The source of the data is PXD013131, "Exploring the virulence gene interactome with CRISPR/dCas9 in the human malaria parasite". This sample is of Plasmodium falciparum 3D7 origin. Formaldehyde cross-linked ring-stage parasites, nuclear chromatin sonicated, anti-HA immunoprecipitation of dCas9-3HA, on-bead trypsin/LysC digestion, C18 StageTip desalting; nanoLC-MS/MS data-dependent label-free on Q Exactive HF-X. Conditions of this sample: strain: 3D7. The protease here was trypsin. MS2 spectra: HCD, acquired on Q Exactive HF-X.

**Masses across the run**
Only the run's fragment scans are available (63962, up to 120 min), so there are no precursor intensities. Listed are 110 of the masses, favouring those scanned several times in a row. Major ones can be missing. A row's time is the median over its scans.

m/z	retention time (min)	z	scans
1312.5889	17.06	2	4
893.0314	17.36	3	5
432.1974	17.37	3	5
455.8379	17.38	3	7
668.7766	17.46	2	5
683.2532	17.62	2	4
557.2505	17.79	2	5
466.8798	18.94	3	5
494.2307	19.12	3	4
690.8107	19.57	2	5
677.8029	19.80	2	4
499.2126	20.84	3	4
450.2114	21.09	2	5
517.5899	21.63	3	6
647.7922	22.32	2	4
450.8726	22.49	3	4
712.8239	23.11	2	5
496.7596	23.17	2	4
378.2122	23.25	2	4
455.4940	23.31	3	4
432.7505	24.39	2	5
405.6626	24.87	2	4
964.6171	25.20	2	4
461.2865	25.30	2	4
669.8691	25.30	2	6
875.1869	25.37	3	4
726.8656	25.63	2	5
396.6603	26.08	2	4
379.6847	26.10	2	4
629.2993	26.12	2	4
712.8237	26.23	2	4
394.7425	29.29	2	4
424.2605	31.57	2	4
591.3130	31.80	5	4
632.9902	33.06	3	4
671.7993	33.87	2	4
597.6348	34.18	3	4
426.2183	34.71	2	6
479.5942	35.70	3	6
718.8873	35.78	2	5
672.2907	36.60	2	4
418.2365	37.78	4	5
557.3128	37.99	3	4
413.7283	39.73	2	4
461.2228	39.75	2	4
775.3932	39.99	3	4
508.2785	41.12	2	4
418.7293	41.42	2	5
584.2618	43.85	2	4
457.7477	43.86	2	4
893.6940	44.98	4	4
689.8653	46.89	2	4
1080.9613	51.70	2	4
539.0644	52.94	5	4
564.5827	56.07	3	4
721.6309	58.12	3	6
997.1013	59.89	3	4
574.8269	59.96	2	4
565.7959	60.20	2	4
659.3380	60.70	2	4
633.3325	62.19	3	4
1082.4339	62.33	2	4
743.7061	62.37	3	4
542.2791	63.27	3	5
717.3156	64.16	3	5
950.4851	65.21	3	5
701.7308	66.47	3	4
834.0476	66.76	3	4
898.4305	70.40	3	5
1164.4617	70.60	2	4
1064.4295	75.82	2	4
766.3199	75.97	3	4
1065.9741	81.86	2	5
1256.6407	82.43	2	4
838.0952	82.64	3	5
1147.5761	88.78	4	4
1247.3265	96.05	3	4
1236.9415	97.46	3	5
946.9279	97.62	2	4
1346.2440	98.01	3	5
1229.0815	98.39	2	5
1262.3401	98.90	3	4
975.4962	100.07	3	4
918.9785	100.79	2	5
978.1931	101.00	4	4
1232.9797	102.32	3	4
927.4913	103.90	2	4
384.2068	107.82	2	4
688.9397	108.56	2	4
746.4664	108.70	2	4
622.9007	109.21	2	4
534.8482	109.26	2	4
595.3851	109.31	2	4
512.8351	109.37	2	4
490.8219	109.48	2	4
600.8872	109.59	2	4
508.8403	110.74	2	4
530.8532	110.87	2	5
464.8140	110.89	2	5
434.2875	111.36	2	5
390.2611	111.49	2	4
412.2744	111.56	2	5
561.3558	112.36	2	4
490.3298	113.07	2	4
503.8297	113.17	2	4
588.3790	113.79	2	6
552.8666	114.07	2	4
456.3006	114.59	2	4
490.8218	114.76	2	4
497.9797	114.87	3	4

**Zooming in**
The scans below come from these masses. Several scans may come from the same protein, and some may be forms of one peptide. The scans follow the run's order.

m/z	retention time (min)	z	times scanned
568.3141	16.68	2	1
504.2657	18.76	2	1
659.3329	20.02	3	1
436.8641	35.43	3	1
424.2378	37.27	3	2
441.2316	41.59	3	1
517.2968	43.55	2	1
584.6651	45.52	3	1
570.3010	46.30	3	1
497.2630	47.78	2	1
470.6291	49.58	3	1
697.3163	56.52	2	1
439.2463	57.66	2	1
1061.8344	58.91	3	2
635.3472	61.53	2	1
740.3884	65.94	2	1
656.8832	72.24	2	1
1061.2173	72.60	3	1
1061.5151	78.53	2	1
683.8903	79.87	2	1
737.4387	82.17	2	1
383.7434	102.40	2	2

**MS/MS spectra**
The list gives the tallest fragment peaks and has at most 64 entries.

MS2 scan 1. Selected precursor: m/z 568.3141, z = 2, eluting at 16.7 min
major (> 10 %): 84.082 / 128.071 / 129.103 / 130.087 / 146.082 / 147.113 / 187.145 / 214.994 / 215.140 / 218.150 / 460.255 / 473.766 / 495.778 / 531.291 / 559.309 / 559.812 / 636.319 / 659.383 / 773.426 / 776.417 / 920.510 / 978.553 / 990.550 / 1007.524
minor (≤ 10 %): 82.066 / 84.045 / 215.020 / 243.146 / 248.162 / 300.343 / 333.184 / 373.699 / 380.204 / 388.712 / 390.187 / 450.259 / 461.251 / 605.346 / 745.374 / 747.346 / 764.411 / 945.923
ID: KSFNKAPTSR
Probability: 0.99
Protein: Uncharacterized protein (PF3D7_0210900, O96191)
Interpreted peaks: immonium K-NH3 at 84.082 | y4 at 460.255 | int(FNKA) at 461.251 | y5 at 531.291 | precursor-H2O^2+ at 559.309 | precursor-NH3^2+ at 559.812 | b5 at 605.346 | y6 at 659.383 | b7 at 773.426 | y8 at 920.510 | y9 at 1007.524

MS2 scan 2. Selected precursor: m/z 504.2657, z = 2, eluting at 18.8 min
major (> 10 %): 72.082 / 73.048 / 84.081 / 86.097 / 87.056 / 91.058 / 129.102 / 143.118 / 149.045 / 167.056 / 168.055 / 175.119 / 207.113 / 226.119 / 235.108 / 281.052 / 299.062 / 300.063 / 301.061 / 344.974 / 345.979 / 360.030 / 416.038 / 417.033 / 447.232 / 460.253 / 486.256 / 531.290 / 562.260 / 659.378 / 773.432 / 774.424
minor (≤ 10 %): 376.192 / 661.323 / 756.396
ID: SFNKAPTSR
Probability: 0.99
Protein: Uncharacterized protein (PF3D7_0210900, O96191)
Interpreted peaks: immonium K-NH3 at 84.081 | immonium N at 87.056 | y1 at 175.119 | a2 at 207.113 | b2 at 235.108 | y4 at 460.253 | y5 at 531.290 | y7-NH3 at 756.396 | y7 at 773.432

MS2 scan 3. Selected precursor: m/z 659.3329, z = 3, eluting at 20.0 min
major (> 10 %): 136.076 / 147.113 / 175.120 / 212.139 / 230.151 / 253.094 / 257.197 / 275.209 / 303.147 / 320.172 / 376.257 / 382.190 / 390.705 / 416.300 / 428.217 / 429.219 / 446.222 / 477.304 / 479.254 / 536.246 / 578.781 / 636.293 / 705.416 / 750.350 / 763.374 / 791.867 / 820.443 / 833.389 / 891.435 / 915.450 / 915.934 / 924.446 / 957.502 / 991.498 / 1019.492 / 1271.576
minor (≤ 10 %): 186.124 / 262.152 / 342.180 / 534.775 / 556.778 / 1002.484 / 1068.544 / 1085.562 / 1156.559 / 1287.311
ID: YRSELNQQHDVETTKK
Probability: 0.99
Protein: 40S ribosomal protein S6 (PF3D7_1342000, Q8IDR9)
Interpreted peaks: immonium Y at 136.076 | y1 at 147.113 | y4-H2O^2+ at 230.151 | int(HD) at 253.094 | y2-H2O at 257.197 | y2 at 275.209 | b2-NH3 at 303.147 | b2 at 320.172 | y3 at 376.257 | b6^2+ at 382.190 | b7^2+ at 446.222 | y4 at 477.304 | y8^2+ at 479.254 | y9-NH3^2+ at 534.775 | b4 at 536.246 | b9^2+ at 578.781 | b10^2+ at 636.293 | y6 at 705.416 | b12^2+ at 750.350 | b6 at 763.374 | b13-H2O^2+ at 791.867 | y7 at 820.443 | b7 at 891.435 | b15^2+ at 915.450 | y8 at 957.502 | a8 at 991.498 | b8 at 1019.492 | y9-NH3 at 1068.544 | y9 at 1085.562 | b9 at 1156.559 | b10 at 1271.576

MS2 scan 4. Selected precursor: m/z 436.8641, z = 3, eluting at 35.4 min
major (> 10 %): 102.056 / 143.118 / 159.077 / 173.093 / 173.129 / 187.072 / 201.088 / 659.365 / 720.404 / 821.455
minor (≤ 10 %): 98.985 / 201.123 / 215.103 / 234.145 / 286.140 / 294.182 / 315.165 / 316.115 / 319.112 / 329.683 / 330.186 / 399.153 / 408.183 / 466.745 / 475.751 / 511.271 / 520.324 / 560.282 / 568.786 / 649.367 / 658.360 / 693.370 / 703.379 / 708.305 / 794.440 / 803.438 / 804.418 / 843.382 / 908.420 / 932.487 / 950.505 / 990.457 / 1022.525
ID: none found

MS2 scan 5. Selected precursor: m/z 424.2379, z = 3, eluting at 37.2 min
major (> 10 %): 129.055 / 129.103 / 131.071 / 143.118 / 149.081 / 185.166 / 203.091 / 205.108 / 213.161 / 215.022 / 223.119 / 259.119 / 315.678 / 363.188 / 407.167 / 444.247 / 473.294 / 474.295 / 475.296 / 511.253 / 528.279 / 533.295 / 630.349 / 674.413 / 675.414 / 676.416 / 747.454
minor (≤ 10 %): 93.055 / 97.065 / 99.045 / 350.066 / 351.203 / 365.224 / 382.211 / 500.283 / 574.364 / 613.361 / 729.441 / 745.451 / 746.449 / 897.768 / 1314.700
ID: KGVNEIPGLTDK
Probability: 0.90
Protein: 40S ribosomal protein S6 (PF3D7_1342000, Q8IDR9)
Interpreted peaks: y1-H2O at 129.103 | y6^2+ at 315.678 | y3 at 363.188 | b4-NH3 at 382.211 | a5 at 500.283 | b5-NH3 at 511.253 | b5 at 528.279 | y5 at 533.295 | y6 at 630.349

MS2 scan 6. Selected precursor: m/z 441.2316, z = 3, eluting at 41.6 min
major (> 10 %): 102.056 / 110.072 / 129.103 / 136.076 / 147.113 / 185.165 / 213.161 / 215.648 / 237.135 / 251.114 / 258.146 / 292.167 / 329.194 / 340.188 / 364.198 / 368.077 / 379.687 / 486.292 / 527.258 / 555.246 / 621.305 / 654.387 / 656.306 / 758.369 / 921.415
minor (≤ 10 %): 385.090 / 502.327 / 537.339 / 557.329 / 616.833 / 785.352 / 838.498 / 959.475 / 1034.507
ID: [Acetyl]-AHLYEEVYKK
Probability: 0.99
Protein: Nuclear cap-binding protein subunit 2 (PF3D7_0415500, Q8I1T2)
Interpreted peaks: immonium E at 102.056 | immonium H at 110.072 | y1-H2O at 129.103 | immonium Y at 136.076 | y1 at 147.113 | b2 at 251.114 | b3 at 364.198 | b4 at 527.258 | y4 at 537.339 | b5 at 656.306 | b6 at 785.352

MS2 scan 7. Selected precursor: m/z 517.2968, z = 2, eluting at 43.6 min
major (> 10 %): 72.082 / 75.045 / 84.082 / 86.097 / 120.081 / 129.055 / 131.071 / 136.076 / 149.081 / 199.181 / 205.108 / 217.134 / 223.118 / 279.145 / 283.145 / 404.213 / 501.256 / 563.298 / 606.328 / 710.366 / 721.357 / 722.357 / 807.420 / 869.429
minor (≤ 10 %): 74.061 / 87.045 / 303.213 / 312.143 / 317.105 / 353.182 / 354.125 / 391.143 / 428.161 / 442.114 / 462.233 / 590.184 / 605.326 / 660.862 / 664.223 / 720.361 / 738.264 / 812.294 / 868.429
ID: LLPFMEKR
Probability: 0.95
Protein: 40S ribosomal protein S6 (PF3D7_1342000, Q8IDR9)
Interpreted peaks: immonium K-NH3 at 84.082 | immonium L/I at 86.097 | immonium F at 120.081 | a2 at 199.181 | y2 at 303.213 | y6^2+ at 404.213 | y4 at 563.298 | y5 at 710.366 | y6 at 807.420

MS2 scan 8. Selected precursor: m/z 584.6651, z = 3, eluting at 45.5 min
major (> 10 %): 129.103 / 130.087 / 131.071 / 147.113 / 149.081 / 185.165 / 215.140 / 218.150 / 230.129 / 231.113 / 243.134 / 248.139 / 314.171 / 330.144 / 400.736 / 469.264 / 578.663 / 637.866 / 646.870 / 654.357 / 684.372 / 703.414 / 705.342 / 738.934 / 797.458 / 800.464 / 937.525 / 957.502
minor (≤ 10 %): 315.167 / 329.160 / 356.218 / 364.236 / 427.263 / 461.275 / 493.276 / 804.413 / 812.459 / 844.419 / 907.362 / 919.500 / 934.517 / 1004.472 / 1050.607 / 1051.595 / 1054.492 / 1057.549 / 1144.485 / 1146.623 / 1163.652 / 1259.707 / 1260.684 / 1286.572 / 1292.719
ID: QFALEILHPNKGSVAK
Probability: 0.99
Protein: 40S ribosomal protein S24 (PF3D7_0519400, Q8I3R6)
Interpreted peaks: y1-H2O at 129.103 | y1-NH3 at 130.087 | y1 at 147.113 | int(LE-CO) at 215.140 | y2 at 218.150 | int(LE) at 243.134 | a2 at 248.139 | int(ALE) at 314.171 | int(GSVA) at 315.167 | b3-H2O at 329.160 | b3-NH3 at 330.144 | int(LEI) at 356.218 | int(ILH) at 364.236 | y8^2+ at 400.736 | y5 at 461.275 | y9^2+ at 469.264 | int(EILH) at 493.276 | precursor-H2O^3+ at 578.663 | y12-H2O^2+ at 637.866 | y12^2+ at 646.870 | b6-H2O at 684.372 | y7 at 703.414 | y14^2+ at 738.934 | b7-H2O at 797.458 | y8 at 800.464 | y15^2+ at 812.459 | b8-H2O at 934.517 | y9 at 937.525 | y10 at 1050.607

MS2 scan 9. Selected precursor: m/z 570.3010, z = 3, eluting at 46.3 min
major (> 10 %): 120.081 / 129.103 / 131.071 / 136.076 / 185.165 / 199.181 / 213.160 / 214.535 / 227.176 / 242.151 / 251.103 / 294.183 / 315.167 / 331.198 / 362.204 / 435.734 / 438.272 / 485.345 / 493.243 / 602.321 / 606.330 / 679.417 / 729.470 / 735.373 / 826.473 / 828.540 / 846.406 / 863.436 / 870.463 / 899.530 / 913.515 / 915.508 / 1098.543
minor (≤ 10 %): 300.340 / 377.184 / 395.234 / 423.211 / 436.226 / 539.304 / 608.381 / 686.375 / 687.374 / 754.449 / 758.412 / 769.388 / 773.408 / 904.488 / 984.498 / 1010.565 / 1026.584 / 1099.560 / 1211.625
ID: IGNNVINNPSFHINR
Probability: 0.90
Protein: U3 small nucleolar ribonucleoprotein protein IMP3, putative (PF3D7_1461200, A0A144A2N8)
Interpreted peaks: immonium F at 120.081 | y7^2+ at 435.734 | y4 at 539.304 | y5 at 686.375 | y6 at 773.408 | y7 at 870.463 | y8 at 984.498 | y9 at 1098.543 | y10 at 1211.625
Another precursor seems to contribute: LISFAAVYKK, 2+, precursor 570.35. Ions: b2 at 227.176 | y3 at 438.272 | y5 at 608.381 | y6 at 679.417 | y8 at 913.515

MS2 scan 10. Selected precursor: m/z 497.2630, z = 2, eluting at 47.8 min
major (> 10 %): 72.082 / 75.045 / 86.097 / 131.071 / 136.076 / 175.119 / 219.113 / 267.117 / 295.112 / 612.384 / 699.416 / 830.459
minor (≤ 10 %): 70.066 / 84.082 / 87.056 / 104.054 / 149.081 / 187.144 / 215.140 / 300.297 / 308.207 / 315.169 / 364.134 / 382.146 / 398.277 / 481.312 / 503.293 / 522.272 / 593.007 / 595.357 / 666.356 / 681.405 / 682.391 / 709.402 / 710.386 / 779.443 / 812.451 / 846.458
ID: YMSNPLLR
Probability: 0.98
Protein: 40S ribosomal protein S24 (PF3D7_0519400, Q8I3R6)
Interpreted peaks: immonium P at 70.066 | immonium L/I at 86.097 | immonium N at 87.056 | immonium M at 104.054 | immonium Y at 136.076 | y1 at 175.119 | a2 at 267.117 | b2 at 295.112 | b3-H2O at 364.134 | b3 at 382.146 | y4-NH3 at 481.312 | y5-NH3 at 595.357 | y5 at 612.384 | y6-H2O at 681.405 | y6-NH3 at 682.391 | y6 at 699.416 | y7-H2O at 812.451 | y7 at 830.459

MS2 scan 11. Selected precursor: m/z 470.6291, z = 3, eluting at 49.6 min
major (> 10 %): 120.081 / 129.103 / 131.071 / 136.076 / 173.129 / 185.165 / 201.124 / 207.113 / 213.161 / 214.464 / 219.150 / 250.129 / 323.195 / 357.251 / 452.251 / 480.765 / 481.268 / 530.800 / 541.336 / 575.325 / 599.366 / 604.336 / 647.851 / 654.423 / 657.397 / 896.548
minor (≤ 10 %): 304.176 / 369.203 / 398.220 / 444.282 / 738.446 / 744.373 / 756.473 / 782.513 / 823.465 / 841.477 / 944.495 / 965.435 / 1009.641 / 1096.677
ID: IVTSLNKIPSPLK
Probability: 0.99
Protein: Uncharacterized protein (PF3D7_0210900, O96191)
Interpreted peaks: y1-H2O at 129.103 | a2 at 185.165 | b2 at 213.161 | y3 at 357.251 | y4 at 444.282 | y5 at 541.336 | y11^2+ at 599.366 | y6 at 654.423 | b7-H2O at 738.446 | b7 at 756.473 | y7 at 782.513 | y8 at 896.548 | y9 at 1009.641 | y10 at 1096.677

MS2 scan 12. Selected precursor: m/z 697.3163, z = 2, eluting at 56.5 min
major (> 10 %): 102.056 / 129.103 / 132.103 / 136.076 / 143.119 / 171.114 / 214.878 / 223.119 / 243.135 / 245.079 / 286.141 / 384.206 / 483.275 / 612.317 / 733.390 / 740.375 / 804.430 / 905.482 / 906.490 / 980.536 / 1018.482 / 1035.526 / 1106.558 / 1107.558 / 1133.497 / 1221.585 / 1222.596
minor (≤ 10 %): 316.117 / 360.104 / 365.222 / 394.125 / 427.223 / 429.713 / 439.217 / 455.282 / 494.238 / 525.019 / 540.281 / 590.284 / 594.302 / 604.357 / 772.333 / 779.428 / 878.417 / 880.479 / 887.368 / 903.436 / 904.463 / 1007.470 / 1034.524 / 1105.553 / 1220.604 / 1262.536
ID: FVHVEQYDDEL
Probability: 0.99
Protein: DnaJ homolog subfamily C member 16 (PF3D7_1108700, Q8IIR6)
Interpreted peaks: immonium E at 102.056 | y1 at 132.103 | immonium Y at 136.076 | y2-H2O at 243.135 | int(DDE) at 360.104 | b3 at 384.206 | int(YDD) at 394.125 | a4 at 455.282 | b4 at 483.275 | int(HVEQ) at 494.238 | b5-H2O at 594.302 | b5 at 612.317 | b6 at 740.375 | b7 at 903.436 | b9 at 1133.497 | b10 at 1262.536

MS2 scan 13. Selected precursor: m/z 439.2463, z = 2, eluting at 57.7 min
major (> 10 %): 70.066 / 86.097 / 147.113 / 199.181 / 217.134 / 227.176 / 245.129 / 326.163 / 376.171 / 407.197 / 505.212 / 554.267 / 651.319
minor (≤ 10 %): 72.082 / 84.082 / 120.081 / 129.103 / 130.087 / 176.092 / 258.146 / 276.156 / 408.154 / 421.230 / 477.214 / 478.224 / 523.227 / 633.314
Relative to scan 7, the neutral mass is about 156.10 Da lighter. Moved by the same mass, divided by the ion's charge: scan 7's y2 to 147.113 (y1 here), y4 to 407.197 (y3 here), y5 to 554.267 (y4 here), y6 to 651.319 (y5 here), y6^2+ to 326.163 (y5^2+ here).
ID: LLPFMEK
Probability: 0.98
Protein: 40S ribosomal protein S6 (PF3D7_1342000, Q8IDR9)
Interpreted peaks: immonium P at 70.066 | immonium K-NH3 at 84.082 | immonium L/I at 86.097 | immonium F at 120.081 | y1-H2O at 129.103 | y1-NH3 at 130.087 | y1 at 147.113 | a2 at 199.181 | int(PF-CO) at 217.134 | b2 at 227.176 | int(PF) at 245.129 | y2-H2O at 258.146 | y2 at 276.156 | y5^2+ at 326.163 | int(PFM) at 376.171 | y3 at 407.197 | int(PFME) at 505.212 | y4 at 554.267 | y5-H2O at 633.314 | y5 at 651.319

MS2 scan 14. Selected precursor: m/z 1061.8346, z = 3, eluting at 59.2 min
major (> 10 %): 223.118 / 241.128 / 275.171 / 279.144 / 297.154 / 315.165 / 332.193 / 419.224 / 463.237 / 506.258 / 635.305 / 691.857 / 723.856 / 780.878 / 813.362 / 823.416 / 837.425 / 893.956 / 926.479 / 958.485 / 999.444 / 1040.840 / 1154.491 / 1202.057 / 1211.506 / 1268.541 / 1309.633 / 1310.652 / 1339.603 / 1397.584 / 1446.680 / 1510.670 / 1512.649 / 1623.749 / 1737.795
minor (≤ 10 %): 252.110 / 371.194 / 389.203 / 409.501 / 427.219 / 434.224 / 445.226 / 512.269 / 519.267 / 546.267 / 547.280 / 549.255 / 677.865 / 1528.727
ID: M[Oxidation]RLEKEIETYHNLLEGGQEDFESSGAGK
Probability: 0.99
Protein: Keratin, type I cytoskeletal 9 (KRT9, P35527, Homo sapiens) (or a close relative), a common contaminant
Interpreted peaks: int(HN) at 252.110 | y3 at 275.171 | y4-NH3 at 315.165 | y4 at 332.193 | y5 at 419.224 | y6 at 506.258 | b4 at 546.267 | y7 at 635.305 | b11^2+ at 723.856 | b12^2+ at 780.878 | b13^2+ at 837.425 | b14^2+ at 893.956 | b15^2+ at 958.485 | y11 at 1154.491 | y12 at 1211.506 | y13 at 1268.541 | b10 at 1309.633 | b22^2+ at 1339.603 | y14 at 1397.584 | b11 at 1446.680 | y15 at 1510.670 | y16 at 1623.749 | y17 at 1737.795

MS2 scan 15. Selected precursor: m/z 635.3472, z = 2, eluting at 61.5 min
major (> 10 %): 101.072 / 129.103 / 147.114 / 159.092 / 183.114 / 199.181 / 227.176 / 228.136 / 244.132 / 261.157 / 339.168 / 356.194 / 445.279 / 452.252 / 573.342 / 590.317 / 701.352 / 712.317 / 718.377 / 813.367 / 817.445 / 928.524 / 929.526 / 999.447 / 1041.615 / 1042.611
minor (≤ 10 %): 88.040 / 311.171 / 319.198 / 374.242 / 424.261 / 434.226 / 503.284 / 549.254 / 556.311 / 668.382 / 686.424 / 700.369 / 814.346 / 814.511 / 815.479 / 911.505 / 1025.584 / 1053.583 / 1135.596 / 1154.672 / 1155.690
ID: FIIAYATDINK picked at isotope +1
Probability: 0.45
Next best: another sequence or form, probability 0.55
Protein: Chorein N-terminal domain-containing protein (PF3D7_0522400, C0H4F8), if the peptide is right
Interpreted peaks: immonium D at 88.040 | y1-H2O at 129.103 | y1 at 147.114 | y2-NH3 at 244.132 | b2 at 261.157 | b3 at 374.242 | b4 at 445.279 | y5 at 590.317

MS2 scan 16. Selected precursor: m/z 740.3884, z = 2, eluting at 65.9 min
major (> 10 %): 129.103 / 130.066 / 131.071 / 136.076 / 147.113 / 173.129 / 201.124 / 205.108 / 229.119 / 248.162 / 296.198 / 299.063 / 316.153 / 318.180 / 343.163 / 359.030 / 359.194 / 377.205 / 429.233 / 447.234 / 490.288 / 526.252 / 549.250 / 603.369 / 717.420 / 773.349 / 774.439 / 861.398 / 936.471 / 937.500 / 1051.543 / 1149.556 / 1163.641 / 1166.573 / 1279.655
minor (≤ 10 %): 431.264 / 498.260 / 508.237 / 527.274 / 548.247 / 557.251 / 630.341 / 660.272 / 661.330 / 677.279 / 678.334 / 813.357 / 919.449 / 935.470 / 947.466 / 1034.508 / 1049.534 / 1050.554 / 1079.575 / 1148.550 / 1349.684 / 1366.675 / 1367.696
ID: LSIDNYGNLIETK
Probability: 0.99
Protein: 26S proteasome regulatory subunit RPN6 (PF3D7_1402300, Q8IM66)
Interpreted peaks: y1-H2O at 129.103 | immonium Y at 136.076 | y1 at 147.113 | a2 at 173.129 | b2 at 201.124 | int(ID) at 229.119 | y2 at 248.162 | b3-H2O at 296.198 | int(SID) at 316.153 | int(IDN) at 343.163 | y3-H2O at 359.194 | y3 at 377.205 | b4 at 429.233 | y4 at 490.288 | b5-NH3 at 526.252 | y5 at 603.369 | y6 at 717.420 | y7 at 774.439 | y8 at 937.500 | y9-NH3 at 1034.508 | y9 at 1051.543 | y10-H2O at 1148.550 | y10-NH3 at 1149.556 | y10 at 1166.573 | y11 at 1279.655 | y12 at 1366.675

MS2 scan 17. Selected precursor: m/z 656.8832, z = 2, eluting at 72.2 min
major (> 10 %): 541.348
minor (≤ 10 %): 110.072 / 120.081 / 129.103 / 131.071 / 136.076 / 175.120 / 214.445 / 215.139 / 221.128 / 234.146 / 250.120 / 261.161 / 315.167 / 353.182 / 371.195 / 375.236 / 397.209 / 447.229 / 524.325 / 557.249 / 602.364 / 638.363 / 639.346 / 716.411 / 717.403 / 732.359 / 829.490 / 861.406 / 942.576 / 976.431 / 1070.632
ID: EIQLLNNISLR
Probability: 0.99
Protein: Uncharacterized protein (PF3D7_0508900, Q8I414)
Interpreted peaks: y1 at 175.120 | a2 at 215.139 | b3-H2O at 353.182 | b3 at 371.195 | y3 at 375.236 | y5 at 602.364 | y6 at 716.411 | y7 at 829.490 | y8 at 942.576 | y9 at 1070.632

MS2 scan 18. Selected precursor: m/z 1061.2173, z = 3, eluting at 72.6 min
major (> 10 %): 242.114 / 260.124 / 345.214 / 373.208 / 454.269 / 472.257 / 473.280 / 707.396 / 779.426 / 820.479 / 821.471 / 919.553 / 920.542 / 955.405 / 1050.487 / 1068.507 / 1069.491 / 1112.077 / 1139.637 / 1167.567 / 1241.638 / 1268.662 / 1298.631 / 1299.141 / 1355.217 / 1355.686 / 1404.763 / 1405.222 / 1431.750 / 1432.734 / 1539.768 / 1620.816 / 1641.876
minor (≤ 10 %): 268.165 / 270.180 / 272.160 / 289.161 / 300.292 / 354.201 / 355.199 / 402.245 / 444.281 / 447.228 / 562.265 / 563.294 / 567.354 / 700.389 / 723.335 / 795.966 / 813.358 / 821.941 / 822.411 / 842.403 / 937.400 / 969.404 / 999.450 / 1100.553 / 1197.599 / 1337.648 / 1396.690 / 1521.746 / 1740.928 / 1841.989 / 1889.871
ID: TTGIVLDSGDGVSHTVPIYEGYVLPHAINR picked at isotope +1
Probability: 0.99
Protein: Actin-2 (ACT2, Q8ILW9)
Interpreted peaks: b3-H2O at 242.114 | b3 at 260.124 | int(GIV) at 270.180 | int(TGI) at 272.160 | y2 at 289.161 | a4 at 345.214 | y6^2+ at 354.201 | b4-H2O at 355.199 | b4 at 373.208 | y3 at 402.245 | b5-H2O at 454.269 | y4 at 473.280 | b6-H2O at 567.354 | b7 at 700.389 | y6 at 707.396 | int(PIYEGY) at 723.335 | y7 at 820.479 | y8 at 919.553 | y10 at 1139.637 | y22^2+ at 1197.599 | y11 at 1268.662 | y24^2+ at 1298.631 | y24^2+ iso1 at 1299.141 | y12 at 1431.750 | b16-H2O at 1521.746 | b16 at 1539.768 | y14 at 1641.876 | y15 at 1740.928 | y16 at 1841.989

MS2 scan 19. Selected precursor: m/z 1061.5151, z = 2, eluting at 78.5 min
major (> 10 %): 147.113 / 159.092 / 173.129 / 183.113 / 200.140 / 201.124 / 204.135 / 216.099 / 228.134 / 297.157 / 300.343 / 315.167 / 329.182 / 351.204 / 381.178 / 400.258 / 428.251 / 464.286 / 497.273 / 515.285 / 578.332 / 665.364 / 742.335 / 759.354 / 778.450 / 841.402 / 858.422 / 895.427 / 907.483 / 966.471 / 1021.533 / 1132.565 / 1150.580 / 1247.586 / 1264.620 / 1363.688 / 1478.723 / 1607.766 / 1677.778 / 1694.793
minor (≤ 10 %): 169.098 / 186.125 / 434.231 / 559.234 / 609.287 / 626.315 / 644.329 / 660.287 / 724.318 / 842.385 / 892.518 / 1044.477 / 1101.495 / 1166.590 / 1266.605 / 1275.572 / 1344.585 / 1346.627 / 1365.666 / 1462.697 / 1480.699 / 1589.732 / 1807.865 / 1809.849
ID: VTNLSEDVNENELSNLFGK
Probability: 0.99
Protein: Eukaryotic translation initiation factor 3 subunit G (PF3D7_0815600, Q8IAZ3)
Interpreted peaks: y1 at 147.113 | a2 at 173.129 | b2-H2O at 183.113 | y2-H2O at 186.125 | int(NL-CO) at 200.140 | b2 at 201.124 | y2 at 204.135 | int(TN) at 216.099 | int(NL) at 228.134 | b3-H2O at 297.157 | b3 at 315.167 | int(TNL) at 329.182 | y3 at 351.204 | a4 at 400.258 | b4 at 428.251 | y4 at 464.286 | b5-H2O at 497.273 | b5 at 515.285 | y5 at 578.332 | b6-H2O at 626.315 | b6 at 644.329 | y6 at 665.364 | b7-NH3 at 742.335 | b7 at 759.354 | y7 at 778.450 | b8-NH3 at 841.402 | b8 at 858.422 | y16-H2O^2+ at 895.427 | y8 at 907.483 | y9 at 1021.533 | y10-H2O at 1132.565 | y10 at 1150.580 | y11-NH3 at 1247.586 | y11 at 1264.620 | b12 at 1344.585 | y12 at 1363.688 | y13 at 1478.723 | y14 at 1607.766 | y15-NH3 at 1677.778 | y15 at 1694.793 | y16 at 1807.865

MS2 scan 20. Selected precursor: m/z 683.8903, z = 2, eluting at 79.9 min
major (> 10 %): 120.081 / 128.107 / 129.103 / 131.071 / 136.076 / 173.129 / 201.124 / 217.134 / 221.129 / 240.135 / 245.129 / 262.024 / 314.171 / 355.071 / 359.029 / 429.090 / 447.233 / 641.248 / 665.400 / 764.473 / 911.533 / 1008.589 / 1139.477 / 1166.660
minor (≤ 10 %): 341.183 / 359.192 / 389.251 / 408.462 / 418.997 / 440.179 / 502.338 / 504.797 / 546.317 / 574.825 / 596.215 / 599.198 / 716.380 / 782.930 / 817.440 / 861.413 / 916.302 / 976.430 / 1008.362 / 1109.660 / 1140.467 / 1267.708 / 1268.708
ID: VTGTPFVYLLTR
Probability: 0.99
Protein: DNA polymerase (PF3D7_1017000, Q7KQL4)
Interpreted peaks: immonium F at 120.081 | immonium Y at 136.076 | a2 at 173.129 | b2 at 201.124 | int(PF-CO) at 217.134 | b3-H2O at 240.135 | int(PF) at 245.129 | b4-H2O at 341.183 | b4 at 359.192 | y3 at 389.251 | y4 at 502.338 | y8^2+ at 504.797 | y9-H2O^2+ at 546.317 | y10-H2O^2+ at 574.825 | y5 at 665.400 | y6 at 764.473 | y7 at 911.533 | y8 at 1008.589 | y10 at 1166.660 | y11 at 1267.708 | y11 iso1 at 1268.708

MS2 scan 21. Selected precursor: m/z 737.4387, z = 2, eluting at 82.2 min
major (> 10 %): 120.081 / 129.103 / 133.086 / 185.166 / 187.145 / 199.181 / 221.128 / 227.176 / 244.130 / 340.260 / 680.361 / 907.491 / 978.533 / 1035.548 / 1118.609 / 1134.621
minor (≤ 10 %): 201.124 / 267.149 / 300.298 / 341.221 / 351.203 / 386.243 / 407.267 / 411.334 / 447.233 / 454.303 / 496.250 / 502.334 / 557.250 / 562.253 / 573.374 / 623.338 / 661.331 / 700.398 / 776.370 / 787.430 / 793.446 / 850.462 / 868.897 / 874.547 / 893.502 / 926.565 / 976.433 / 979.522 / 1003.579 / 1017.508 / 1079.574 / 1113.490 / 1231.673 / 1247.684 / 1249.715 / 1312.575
ID: ILLVGAGGIGSEFLK
Probability: 0.99
Protein: SUMO-activating enzyme subunit (PF3D7_1237000, Q8I553)
Interpreted peaks: immonium F at 120.081 | y1-H2O at 129.103 | a2 at 199.181 | b2 at 227.176 | b3 at 340.260 | int(LVGA) at 341.221 | y3 at 407.267 | y5 at 623.338 | y6 at 680.361 | y7 at 793.446 | y8 at 850.462 | y9 at 907.491 | y10 at 978.533 | y11 at 1035.548 | y12 at 1134.621 | y13 at 1247.684

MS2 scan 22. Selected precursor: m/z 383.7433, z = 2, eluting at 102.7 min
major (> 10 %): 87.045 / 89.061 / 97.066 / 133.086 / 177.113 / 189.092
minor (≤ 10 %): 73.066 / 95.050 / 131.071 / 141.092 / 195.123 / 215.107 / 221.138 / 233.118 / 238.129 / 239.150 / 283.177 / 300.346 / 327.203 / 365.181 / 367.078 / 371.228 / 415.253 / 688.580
ID: none found

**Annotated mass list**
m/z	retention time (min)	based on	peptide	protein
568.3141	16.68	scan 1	KSFNKAPTSR	Uncharacterized protein (O96191)
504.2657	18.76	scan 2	SFNKAPTSR	Uncharacterized protein (O96191)
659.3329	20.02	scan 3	YRSELNQQHDVETTKK	40S ribosomal protein S6 (Q8IDR9)
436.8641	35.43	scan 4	unknown	-
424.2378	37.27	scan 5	KGVNEIPGLTDK	40S ribosomal protein S6 (Q8IDR9)
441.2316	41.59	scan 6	[Acetyl]-AHLYEEVYKK	Nuclear cap-binding protein subunit 2 (Q8I1T2)
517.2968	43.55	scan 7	LLPFMEKR	40S ribosomal protein S6 (Q8IDR9)
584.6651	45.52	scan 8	QFALEILHPNKGSVAK	40S ribosomal protein S24 (Q8I3R6)
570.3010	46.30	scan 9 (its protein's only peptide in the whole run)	IGNNVINNPSFHINR	U3 small nucleolar ribonucleoprotein protein IMP3, putative (A0A144A2N8) (rests on one peptide)
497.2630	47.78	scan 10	YMSNPLLR	40S ribosomal protein S24 (Q8I3R6)
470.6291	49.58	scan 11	IVTSLNKIPSPLK	Uncharacterized protein (O96191)
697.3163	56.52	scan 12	FVHVEQYDDEL	DnaJ homolog subfamily C member 16 (Q8IIR6)
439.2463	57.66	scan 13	LLPFMEK	40S ribosomal protein S6 (Q8IDR9)
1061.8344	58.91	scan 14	M[Oxidation]RLEKEIETYHNLLEGGQEDFESSGAGK	KRT9 of Homo sapiens (or a close relative), a contaminant
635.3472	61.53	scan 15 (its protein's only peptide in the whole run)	FIIAYATDINK picked at isotope +1 (only a guess)	Chorein N-terminal domain-containing protein (C0H4F8), if the peptide is right (rests on one peptide)
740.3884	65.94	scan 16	LSIDNYGNLIETK	26S proteasome regulatory subunit RPN6 (Q8IM66)
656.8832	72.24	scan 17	EIQLLNNISLR	Uncharacterized protein (Q8I414)
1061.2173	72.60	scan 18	TTGIVLDSGDGVSHTVPIYEGYVLPHAINR picked at isotope +1	ACT2
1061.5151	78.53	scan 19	VTNLSEDVNENELSNLFGK	Eukaryotic translation initiation factor 3 subunit G (Q8IAZ3)
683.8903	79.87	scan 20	VTGTPFVYLLTR	DNA polymerase (Q7KQL4)
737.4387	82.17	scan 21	ILLVGAGGIGSEFLK	SUMO-activating enzyme subunit (Q8I553)
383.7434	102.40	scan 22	unknown	-

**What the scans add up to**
- Scans 1, 2 and 11: 3 peptides of Uncharacterized protein (PF3D7_0210900, O96191). These scans cover residues 151-160 and 251-263 of its 284 residues.
- Scans 3, 5, 7 and 13: 4 peptides of 40S ribosomal protein S6 (PF3D7_1342000, Q8IDR9). These scans cover residues 24-31, 116-127 and 215-230 of its 306 residues.
- Scans 8 and 10: 2 peptides of 40S ribosomal protein S24 (PF3D7_0519400, Q8I3R6). These scans cover residues 12-19 and 22-37 of its 133 residues.